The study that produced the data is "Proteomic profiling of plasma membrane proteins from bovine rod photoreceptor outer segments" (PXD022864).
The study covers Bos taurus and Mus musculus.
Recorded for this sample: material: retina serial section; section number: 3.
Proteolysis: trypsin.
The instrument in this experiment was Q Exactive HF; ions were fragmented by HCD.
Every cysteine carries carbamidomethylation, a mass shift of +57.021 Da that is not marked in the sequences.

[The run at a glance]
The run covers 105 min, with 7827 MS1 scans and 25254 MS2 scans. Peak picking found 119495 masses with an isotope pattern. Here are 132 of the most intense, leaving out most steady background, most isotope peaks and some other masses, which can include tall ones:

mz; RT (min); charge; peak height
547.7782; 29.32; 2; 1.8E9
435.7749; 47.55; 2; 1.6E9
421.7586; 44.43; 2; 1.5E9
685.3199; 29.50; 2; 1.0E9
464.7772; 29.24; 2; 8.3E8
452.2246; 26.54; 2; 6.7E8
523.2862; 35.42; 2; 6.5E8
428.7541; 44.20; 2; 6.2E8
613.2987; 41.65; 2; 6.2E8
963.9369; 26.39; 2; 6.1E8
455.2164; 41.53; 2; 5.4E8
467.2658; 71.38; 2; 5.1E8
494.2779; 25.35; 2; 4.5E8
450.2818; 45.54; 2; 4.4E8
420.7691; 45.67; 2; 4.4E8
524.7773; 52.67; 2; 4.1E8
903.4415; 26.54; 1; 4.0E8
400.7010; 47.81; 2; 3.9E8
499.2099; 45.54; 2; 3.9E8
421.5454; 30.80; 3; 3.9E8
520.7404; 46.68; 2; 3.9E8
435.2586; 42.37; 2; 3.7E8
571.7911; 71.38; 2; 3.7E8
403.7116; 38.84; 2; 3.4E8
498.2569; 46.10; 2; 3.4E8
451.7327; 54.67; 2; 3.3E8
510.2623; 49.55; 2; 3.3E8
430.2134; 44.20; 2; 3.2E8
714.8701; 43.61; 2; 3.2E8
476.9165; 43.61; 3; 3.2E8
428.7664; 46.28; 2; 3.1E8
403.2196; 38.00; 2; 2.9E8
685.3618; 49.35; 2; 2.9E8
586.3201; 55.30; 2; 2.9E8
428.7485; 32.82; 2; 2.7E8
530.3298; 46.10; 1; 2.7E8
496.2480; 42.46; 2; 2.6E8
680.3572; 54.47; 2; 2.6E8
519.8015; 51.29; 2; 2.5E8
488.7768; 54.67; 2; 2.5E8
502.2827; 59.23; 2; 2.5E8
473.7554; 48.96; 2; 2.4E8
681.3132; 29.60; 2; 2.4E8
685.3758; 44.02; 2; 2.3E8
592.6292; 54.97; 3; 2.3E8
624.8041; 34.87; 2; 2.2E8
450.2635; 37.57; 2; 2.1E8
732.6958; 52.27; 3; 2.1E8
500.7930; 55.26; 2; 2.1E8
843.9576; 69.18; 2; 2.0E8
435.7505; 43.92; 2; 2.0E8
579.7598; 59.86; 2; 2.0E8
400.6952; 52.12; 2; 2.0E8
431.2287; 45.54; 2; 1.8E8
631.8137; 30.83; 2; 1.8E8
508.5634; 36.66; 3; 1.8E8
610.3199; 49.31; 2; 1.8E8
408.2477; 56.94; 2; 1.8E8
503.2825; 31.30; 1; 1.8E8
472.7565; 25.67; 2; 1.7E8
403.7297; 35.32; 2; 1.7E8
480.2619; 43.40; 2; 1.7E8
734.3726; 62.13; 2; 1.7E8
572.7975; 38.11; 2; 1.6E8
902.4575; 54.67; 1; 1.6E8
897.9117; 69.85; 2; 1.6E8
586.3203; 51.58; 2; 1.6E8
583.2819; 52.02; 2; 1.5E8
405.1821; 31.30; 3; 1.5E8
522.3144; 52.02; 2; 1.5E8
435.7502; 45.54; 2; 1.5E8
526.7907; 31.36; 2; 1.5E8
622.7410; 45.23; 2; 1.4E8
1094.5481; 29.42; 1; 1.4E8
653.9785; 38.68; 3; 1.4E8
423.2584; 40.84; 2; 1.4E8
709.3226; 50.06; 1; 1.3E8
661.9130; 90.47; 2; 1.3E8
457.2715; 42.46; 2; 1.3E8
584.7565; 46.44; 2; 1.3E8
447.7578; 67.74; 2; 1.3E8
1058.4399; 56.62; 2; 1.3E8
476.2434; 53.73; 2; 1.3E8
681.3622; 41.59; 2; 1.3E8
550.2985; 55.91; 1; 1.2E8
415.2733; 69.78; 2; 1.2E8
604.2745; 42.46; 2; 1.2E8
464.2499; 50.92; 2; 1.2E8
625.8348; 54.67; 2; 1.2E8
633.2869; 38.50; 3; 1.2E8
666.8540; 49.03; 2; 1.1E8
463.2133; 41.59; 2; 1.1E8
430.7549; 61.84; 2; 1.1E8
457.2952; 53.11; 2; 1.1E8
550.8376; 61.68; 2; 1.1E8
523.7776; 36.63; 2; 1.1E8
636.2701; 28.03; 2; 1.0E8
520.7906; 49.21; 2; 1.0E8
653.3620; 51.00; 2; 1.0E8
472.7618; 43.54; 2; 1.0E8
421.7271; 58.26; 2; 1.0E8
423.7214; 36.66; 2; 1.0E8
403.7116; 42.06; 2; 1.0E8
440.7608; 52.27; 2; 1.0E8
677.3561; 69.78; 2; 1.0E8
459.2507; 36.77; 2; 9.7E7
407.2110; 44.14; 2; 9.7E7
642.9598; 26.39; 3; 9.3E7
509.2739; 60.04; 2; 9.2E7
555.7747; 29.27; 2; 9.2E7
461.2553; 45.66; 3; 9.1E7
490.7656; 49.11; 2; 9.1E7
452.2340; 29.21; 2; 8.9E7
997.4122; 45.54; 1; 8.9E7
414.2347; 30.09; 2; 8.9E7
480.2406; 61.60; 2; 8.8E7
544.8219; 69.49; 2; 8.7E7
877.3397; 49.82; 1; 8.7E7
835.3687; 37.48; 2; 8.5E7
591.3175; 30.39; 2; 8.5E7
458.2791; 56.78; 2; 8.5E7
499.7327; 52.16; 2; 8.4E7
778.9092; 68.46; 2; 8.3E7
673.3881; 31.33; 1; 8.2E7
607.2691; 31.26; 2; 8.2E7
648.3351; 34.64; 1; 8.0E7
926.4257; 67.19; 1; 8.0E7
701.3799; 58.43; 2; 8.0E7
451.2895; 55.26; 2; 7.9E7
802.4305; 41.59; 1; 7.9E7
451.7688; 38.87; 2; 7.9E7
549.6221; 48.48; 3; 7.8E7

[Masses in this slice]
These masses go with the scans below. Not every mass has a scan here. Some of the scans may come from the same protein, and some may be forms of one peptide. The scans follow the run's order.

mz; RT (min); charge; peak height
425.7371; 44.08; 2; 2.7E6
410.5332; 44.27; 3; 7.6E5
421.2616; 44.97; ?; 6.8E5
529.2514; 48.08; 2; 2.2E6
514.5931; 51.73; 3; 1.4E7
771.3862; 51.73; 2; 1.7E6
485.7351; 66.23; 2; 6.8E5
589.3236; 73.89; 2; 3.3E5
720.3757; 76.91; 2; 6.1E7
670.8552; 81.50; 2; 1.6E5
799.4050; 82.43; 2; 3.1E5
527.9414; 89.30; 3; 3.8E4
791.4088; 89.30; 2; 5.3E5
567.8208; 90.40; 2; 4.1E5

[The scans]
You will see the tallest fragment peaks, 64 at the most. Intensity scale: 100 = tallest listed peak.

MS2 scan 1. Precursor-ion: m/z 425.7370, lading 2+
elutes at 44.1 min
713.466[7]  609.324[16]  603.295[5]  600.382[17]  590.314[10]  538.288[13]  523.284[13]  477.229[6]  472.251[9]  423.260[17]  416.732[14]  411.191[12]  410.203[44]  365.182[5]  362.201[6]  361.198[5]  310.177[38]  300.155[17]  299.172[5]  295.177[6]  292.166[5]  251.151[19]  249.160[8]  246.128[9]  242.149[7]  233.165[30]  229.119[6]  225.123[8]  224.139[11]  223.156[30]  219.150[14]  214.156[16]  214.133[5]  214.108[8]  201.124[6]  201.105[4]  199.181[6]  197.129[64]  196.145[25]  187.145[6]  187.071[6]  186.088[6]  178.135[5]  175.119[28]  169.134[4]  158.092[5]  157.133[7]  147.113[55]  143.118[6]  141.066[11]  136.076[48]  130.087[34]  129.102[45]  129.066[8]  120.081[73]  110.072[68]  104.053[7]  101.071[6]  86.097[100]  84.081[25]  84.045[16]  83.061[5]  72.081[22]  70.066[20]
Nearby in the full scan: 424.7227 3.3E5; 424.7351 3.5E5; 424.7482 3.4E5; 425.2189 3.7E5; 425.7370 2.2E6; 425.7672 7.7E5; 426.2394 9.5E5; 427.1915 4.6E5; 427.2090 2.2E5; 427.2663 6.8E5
Peptide call: QLADLYK 0.99
Source protein: Alpha-enolase (Eno1, P17182)
Peak identities: 84.045 = immonium Q-NH3, 84.081 = immonium K-NH3, 86.097 = immonium L/I, 101.071 = a1, 129.102 = y1-H2O, 130.087 = y1-NH3, 136.076 = immonium Y, 147.113 = y1, 214.156 = a2, 224.139 = b2-H2O, 225.123 = b2-NH3, 242.149 = b2, 292.166 = y2-H2O, 295.177 = b3-H2O, 300.155 = internal LAD, 310.177 = y2, 410.203 = b4-H2O, 411.191 = b4-NH3, 416.732 = parent-H2O(2+), 423.260 = y3, 523.284 = b5-H2O, 538.288 = y4, 609.324 = y5

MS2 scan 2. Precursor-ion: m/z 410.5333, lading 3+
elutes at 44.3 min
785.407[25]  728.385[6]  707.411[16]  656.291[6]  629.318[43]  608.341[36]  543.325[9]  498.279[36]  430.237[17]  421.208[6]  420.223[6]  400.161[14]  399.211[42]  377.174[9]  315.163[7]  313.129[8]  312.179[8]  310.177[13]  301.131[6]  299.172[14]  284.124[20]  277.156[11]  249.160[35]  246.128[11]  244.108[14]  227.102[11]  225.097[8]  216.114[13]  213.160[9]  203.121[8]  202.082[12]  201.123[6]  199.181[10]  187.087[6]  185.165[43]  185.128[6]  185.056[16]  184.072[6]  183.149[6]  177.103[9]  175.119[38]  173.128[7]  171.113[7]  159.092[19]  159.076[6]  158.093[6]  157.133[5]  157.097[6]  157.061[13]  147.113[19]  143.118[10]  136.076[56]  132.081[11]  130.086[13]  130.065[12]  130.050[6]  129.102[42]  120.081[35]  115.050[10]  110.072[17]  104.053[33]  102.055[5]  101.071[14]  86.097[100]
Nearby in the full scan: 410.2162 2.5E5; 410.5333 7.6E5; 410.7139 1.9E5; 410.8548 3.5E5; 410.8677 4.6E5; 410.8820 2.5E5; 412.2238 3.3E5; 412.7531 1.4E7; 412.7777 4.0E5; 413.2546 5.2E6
Peptide call: SNGWGVMVSHR 0.99
Source protein: Alpha-enolase (Eno1, P17182) (or a close relative)
Peak identities: 104.053 = immonium M, 110.072 = immonium H, 158.093 = y1-NH3, 159.092 = immonium W, 175.119 = y1, 184.072 = b2-H2O, 185.056 = b2-NH3, 202.082 = b2, 301.131 = internal GWG, 312.179 = y2, 315.163 = y5(2+), 399.211 = y3, 498.279 = y4, 629.318 = y5, 728.385 = y6, 785.407 = y7

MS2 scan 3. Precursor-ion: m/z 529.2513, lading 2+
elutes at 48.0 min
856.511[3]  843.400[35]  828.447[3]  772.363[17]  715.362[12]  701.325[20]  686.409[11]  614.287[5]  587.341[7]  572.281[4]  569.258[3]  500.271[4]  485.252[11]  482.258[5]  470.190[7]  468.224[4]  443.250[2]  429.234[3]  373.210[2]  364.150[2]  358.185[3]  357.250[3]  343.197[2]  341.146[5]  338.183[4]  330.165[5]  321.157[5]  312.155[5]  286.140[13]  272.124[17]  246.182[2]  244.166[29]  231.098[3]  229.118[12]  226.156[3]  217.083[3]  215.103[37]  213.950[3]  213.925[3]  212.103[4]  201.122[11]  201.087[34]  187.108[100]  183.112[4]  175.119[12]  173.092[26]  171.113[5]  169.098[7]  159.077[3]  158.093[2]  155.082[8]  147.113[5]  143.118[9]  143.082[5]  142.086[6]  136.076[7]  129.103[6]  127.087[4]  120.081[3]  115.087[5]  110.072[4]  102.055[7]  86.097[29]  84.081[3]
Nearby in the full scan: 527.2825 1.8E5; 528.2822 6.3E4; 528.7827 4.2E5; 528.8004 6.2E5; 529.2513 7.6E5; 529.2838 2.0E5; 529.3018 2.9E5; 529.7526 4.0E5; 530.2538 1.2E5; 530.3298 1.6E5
Peptide call: DVAASEFYR 0.99
Source protein: Alpha-enolase (Eno1, P17182) (or a close relative)
Peak identities: 102.055 = immonium E, 115.087 = internal AA-CO, 120.081 = immonium F, 136.076 = immonium Y, 143.082 = internal AA, 143.118 = internal VA-CO, 158.093 = y1-NH3, 159.077 = internal AS, 171.113 = internal VA, 175.119 = y1, 187.108 = a2, 215.103 = b2, 217.083 = internal SE, 286.140 = b3, 321.157 = y2-NH3, 338.183 = y2, 364.150 = internal SEF, 468.224 = y3-NH3, 485.252 = y3, 701.325 = y5, 772.363 = y6, 843.400 = y7

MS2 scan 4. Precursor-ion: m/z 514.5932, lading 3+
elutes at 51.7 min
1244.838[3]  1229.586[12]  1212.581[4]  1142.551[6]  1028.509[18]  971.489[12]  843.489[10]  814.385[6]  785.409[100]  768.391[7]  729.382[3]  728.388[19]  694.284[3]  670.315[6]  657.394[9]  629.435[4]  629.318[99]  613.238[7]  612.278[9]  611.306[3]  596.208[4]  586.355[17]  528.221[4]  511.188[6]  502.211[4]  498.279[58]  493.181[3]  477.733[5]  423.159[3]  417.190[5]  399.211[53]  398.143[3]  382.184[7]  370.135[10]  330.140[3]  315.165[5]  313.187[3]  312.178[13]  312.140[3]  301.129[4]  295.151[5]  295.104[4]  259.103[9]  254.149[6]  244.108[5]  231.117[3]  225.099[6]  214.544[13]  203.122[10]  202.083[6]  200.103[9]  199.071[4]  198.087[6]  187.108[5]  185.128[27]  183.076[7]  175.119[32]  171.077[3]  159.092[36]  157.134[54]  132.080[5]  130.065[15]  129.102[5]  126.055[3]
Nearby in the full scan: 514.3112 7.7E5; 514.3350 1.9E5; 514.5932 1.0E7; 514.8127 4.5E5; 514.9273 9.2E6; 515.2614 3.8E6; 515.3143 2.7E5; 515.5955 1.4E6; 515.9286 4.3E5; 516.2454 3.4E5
Compared with scan 2, this peptide measures about 312.18 Da heavier. The peaks in common include that scan's y1, y2, y3, y4, y5, y5(2+), y6 and y7.
Peptide call: LAQSNGWGVMVSHR 0.99
Source protein: Alpha-enolase (Eno1, P17182) (or a close relative)
Peak identities: 157.134 = a2, 159.092 = immonium W, 175.119 = y1, 185.128 = b2, 187.108 = internal VS, 200.103 = internal AQ, 202.083 = internal SN, 203.122 = internal VM-CO, 225.099 = internal SH, 231.117 = internal VM, 244.108 = internal GW, 259.103 = internal SNG, 295.151 = y2-NH3, 301.129 = internal GWG, 312.178 = y2, 313.187 = b3, 315.165 = y5(2+), 330.140 = internal QSN, 382.184 = y3-NH3, 399.211 = y3, 477.733 = y8-NH3(2+), 498.279 = y4, 611.306 = y5-H2O, 629.318 = y5, 670.315 = y12-H2O(2+), 728.388 = y6, 785.409 = y7, 814.385 = b8, 971.489 = y8, 1028.509 = y9, 1142.551 = y10, 1212.581 = b12-H2O, 1229.586 = y11

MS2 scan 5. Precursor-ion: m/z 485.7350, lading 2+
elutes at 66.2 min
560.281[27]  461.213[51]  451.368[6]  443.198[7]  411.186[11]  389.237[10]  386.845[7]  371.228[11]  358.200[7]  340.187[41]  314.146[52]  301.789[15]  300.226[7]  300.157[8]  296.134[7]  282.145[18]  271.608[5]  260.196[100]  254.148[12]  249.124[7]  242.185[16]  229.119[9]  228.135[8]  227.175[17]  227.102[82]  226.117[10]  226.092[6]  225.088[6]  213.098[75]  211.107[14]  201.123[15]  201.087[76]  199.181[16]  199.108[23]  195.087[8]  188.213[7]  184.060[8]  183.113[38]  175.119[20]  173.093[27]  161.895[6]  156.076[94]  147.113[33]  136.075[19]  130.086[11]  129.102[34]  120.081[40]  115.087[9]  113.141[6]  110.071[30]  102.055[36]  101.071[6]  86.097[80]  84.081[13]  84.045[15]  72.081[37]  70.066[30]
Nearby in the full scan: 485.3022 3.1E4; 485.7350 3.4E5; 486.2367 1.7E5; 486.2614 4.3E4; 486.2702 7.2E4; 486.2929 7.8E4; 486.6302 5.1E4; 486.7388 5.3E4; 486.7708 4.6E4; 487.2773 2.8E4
Peptide call: unidentified

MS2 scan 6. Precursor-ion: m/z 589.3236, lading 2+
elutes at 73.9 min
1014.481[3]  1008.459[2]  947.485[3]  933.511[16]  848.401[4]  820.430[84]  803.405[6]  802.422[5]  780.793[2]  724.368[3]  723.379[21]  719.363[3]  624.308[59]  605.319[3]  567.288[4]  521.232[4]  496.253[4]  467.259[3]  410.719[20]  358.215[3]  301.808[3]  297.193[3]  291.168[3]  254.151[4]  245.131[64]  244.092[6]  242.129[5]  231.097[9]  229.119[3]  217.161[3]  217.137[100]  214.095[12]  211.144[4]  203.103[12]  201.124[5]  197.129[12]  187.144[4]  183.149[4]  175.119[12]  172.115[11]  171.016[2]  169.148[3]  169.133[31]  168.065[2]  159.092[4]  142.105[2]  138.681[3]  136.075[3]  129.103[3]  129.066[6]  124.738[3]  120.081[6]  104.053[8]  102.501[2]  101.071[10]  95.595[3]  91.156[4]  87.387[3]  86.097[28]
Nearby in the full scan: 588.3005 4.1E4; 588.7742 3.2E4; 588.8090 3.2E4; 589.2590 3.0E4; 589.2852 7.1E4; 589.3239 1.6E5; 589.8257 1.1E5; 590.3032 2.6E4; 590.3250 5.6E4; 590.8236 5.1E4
Peptide call: MILPVGASSFR 0.99
Source protein: Alpha-enolase (Eno1, P17182) (or a close relative)
Peak identities: 86.097 = immonium L/I, 101.071 = internal GA-CO, 104.053 = immonium M, 120.081 = immonium F, 129.066 = internal GA, 169.133 = internal PV-CO, 175.119 = y1, 183.149 = internal LP-CO, 197.129 = internal PV, 211.144 = internal LP, 217.137 = a2, 245.131 = b2, 254.151 = internal PVG, 358.215 = b3, 410.719 = y8(2+), 467.259 = y9(2+), 496.253 = y4, 567.288 = y5, 624.308 = y6, 723.379 = y7, 802.422 = y8-H2O, 803.405 = y8-NH3, 820.430 = y8, 933.511 = y9

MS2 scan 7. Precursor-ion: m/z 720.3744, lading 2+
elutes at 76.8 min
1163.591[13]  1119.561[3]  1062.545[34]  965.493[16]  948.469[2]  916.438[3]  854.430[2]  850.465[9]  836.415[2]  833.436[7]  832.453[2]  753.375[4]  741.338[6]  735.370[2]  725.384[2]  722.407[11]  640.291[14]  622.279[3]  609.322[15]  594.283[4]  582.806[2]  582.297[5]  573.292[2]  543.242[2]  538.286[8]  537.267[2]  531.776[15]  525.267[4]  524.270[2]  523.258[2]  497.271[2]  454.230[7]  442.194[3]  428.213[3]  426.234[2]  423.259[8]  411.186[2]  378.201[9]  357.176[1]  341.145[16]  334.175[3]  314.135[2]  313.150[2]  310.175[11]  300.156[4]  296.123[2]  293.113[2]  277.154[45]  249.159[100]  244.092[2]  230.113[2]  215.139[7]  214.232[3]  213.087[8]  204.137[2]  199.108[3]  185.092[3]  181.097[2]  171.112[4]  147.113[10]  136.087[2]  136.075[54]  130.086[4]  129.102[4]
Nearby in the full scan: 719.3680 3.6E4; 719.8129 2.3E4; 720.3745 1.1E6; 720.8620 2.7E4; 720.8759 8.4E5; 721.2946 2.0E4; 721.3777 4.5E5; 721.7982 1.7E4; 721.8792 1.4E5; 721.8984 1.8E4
Compared with scan 1, this peptide measures about 589.27 Da heavier. Shared peaks include that scan's y1, y2, y3, y4 and y5.
Peptide call: YITPDQLADLYK 0.99
Source protein: Alpha-enolase (Eno1, P17182)
Peak identities: 129.102 = y1-H2O, 130.086 = y1-NH3, 136.075 = immonium Y, 147.113 = y1, 171.112 = internal TP-CO, 181.097 = internal TP-H2O, 185.092 = internal PD-CO, 199.108 = internal TP, 213.087 = internal PD, 215.139 = internal IT, 244.092 = internal DQ, 249.159 = a2, 277.154 = b2, 296.123 = internal TPD-H2O, 300.156 = internal LAD, 310.175 = y2, 314.135 = internal TPD, 341.145 = internal PDQ, 357.176 = internal DQL, 378.201 = b3, 423.259 = y3, 428.213 = internal DQLA, 442.194 = internal TPDQ, 454.230 = internal PDQL, 523.258 = y9-NH3(2+), 525.267 = internal PDQLA, 531.776 = y9(2+), 538.286 = y4, 573.292 = y10-H2O(2+), 582.297 = y10(2+), 609.322 = y5, 640.291 = internal PDQLAD, 722.407 = y6, 832.453 = y7-H2O, 833.436 = y7-NH3, 850.465 = y7, 948.469 = y8-NH3, 965.493 = y8, 1062.545 = y9, 1163.591 = y10

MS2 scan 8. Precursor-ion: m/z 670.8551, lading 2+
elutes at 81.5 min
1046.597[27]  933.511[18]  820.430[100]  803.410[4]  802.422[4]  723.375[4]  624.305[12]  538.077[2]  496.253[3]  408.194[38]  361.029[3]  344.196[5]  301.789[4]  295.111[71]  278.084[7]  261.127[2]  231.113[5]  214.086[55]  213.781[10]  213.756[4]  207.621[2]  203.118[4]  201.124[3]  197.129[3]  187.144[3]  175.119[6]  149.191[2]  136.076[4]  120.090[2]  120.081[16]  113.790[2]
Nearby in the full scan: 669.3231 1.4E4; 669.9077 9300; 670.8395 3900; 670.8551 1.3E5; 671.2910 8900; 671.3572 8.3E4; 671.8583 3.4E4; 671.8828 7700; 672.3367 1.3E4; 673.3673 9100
Against scan 6, the neutral mass is about 163.06 Da heavier. Recurring here: scan 6's y1, y4, y6, y7, y8 and y9. Shifted by that mass: scan 6's b2 to 408.194 (b3 here).
Peptide call: FM(+15.99)ILPVGASSFR 0.99
Source protein: Alpha-enolase (Eno1, P17182) (or a close relative)
Peak identities: 120.081 = immonium F, 175.119 = y1, 197.129 = internal PV, 231.113 = b2-CH4SO, 261.127 = internal M(+15.99)I, 295.111 = b2, 344.196 = b3-CH4SO, 408.194 = b3, 496.253 = y4, 624.305 = y6, 723.375 = y7, 802.422 = y8-H2O, 803.410 = y8-NH3, 820.430 = y8, 933.511 = y9, 1046.597 = y10

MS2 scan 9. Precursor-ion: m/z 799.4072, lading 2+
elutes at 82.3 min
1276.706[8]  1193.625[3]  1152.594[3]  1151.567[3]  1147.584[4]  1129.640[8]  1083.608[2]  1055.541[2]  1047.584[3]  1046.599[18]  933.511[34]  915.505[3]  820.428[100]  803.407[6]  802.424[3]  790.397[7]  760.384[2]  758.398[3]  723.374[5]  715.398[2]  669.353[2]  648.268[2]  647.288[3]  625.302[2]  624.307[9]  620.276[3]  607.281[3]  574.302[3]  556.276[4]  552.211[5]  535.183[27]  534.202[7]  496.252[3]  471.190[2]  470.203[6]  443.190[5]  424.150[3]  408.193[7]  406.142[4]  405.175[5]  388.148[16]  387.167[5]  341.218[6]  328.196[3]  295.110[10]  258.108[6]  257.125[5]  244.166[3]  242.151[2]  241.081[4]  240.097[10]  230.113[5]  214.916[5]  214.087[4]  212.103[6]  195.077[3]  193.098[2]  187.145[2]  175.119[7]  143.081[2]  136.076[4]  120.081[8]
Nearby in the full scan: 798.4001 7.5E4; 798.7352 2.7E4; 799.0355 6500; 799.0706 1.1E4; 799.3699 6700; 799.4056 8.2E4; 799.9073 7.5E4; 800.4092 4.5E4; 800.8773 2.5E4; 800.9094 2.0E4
Relative to scan 8, this peptide measures about 257.10 Da heavier. The peaks in common include that scan's y1, y4, y6, y7, y8, y9 and y10. Moved by the same mass: scan 8's b2 to 552.211 (b4 here).
Peptide call: QEFM(+15.99)ILPVGASSFR 0.99
Source protein: Alpha-enolase (Eno1, P17182) (or a close relative)
Peak identities: 120.081 = immonium F, 175.119 = y1, 230.113 = a2, 240.097 = b2-H2O, 241.081 = b2-NH3, 258.108 = b2, 295.110 = internal FM(+15.99), 387.167 = b3-H2O, 388.148 = b3-NH3, 405.175 = b3, 406.142 = internal EFM(+15.99)-H2O, 408.193 = internal FM(+15.99)I, 424.150 = internal EFM(+15.99), 496.252 = y4, 534.202 = b4-H2O, 535.183 = b4-NH3, 552.211 = b4, 607.281 = y6-NH3, 624.307 = y6, 647.288 = b5-H2O, 648.268 = b5-NH3, 723.374 = y7, 790.397 = parent-H2O(2+), 802.424 = y8-H2O, 803.407 = y8-NH3, 820.428 = y8, 915.505 = y9-H2O, 933.511 = y9, 1046.599 = y10, 1193.625 = y11, 1276.706 = y12-CH4SO

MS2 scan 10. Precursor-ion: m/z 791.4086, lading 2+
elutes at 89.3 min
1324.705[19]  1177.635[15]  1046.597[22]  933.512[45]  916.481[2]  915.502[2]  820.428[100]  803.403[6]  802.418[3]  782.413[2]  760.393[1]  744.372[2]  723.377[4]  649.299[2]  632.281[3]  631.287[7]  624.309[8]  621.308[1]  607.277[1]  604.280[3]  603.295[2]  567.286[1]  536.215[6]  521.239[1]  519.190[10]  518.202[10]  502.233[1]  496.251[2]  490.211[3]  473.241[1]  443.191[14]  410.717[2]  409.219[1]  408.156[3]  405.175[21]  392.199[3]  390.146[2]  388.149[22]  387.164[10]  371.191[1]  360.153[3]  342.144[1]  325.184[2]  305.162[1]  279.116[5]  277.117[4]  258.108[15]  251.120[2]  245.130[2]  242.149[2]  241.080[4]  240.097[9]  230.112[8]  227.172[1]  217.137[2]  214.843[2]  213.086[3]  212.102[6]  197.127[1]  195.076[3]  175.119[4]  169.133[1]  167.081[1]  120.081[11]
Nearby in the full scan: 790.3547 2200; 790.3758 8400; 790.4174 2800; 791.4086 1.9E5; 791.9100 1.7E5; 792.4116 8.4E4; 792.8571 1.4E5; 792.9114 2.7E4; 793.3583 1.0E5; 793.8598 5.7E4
Compared with scan 9, the neutral mass is about 16.00 Da lighter. The peaks in common include that scan's b3, y1, y4, y6, y7, y8, y9 and y10. Shifted by that mass: that scan's b4 to 536.215, y11 to 1177.635.
Peptide call: QEFMILPVGASSFR 0.99
Source protein: Alpha-enolase (Eno1, P17182) (or a close relative)
Peak identities: 120.081 = immonium F, 169.133 = internal PV-CO, 175.119 = y1, 197.127 = internal PV, 217.137 = internal MI-CO, 230.112 = a2, 240.097 = b2-H2O, 241.080 = b2-NH3, 245.130 = internal MI, 251.120 = internal FM-CO, 258.108 = b2, 277.117 = internal EF, 279.116 = internal FM, 305.162 = y2-NH3, 325.184 = internal PVGA, 387.164 = b3-H2O, 388.149 = b3-NH3, 390.146 = internal EFM-H2O, 392.199 = internal FMI, 405.175 = b3, 408.156 = internal EFM, 409.219 = y3, 410.717 = y8(2+), 496.251 = y4, 518.202 = b4-H2O, 519.190 = b4-NH3, 521.239 = internal EFMI, 536.215 = b4, 567.286 = y5, 607.277 = y6-NH3, 621.308 = a5, 624.309 = y6, 631.287 = b5-H2O, 649.299 = b5, 723.377 = y7, 744.372 = b6-H2O, 802.418 = y8-H2O, 803.403 = y8-NH3, 820.428 = y8, 915.502 = y9-H2O, 916.481 = y9-NH3, 933.512 = y9, 1046.597 = y10, 1177.635 = y11, 1324.705 = y12

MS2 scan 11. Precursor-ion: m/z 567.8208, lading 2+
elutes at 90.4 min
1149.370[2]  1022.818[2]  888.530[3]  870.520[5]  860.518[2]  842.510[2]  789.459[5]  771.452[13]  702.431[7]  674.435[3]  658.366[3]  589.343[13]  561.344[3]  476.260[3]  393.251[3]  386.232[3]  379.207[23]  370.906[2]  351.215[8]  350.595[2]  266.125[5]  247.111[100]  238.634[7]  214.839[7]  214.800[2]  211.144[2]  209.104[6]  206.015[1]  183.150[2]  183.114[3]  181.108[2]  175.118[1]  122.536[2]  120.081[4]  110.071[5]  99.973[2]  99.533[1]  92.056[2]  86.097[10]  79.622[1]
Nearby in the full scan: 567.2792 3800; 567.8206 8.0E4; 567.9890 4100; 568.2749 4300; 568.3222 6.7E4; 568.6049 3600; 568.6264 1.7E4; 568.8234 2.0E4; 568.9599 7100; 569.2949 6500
Peptide call: HAGLPLLSVPM 0.99
Source protein: Ceramide synthase (Tlcd3b, Q7TNV1)
Peak identities: 86.097 = immonium L/I, 110.071 = immonium H, 181.108 = a2, 183.150 = internal LP-CO, 209.104 = b2, 211.144 = internal LP, 238.634 = b5(2+), 247.111 = y2, 266.125 = b3, 351.215 = a4, 379.207 = b4, 386.232 = b8-H2O(2+), 476.260 = b5, 589.343 = b6, 674.435 = a7, 702.431 = b7, 771.452 = b8-H2O, 789.459 = b8, 870.520 = b9-H2O, 888.530 = b9

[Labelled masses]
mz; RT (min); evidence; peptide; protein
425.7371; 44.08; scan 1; QLADLYK; Eno1
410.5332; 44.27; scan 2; SNGWGVMVSHR; Eno1 (or a close relative)
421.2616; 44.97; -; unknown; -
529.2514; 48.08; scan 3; DVAASEFYR; Eno1 (or a close relative)
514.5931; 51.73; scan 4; LAQSNGWGVMVSHR; Eno1 (or a close relative)
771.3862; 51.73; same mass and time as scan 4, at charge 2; LAQSNGWGVMVSHR; Eno1 (or a close relative)
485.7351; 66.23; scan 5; unknown; -
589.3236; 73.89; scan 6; MILPVGASSFR; Eno1 (or a close relative)
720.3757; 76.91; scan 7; YITPDQLADLYK; Eno1
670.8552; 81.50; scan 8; FM(+15.99)ILPVGASSFR; Eno1 (or a close relative)
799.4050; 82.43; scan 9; QEFM(+15.99)ILPVGASSFR; Eno1 (or a close relative)
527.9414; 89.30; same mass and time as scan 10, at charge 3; QEFMILPVGASSFR; Eno1 (or a close relative)
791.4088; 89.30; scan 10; QEFMILPVGASSFR; Eno1 (or a close relative)
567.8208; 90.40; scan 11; HAGLPLLSVPM; Tlcd3b

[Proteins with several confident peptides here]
- Scans 1, 2, 3, 4, 6, 7, 8, 9 and 10: 8 peptides of Alpha-enolase (Eno1, P17182). These scans cover residues 166-179, 245-253, 270-281 and 359-372 of its 434 residues. 6 of the peptides could also come from a close relative.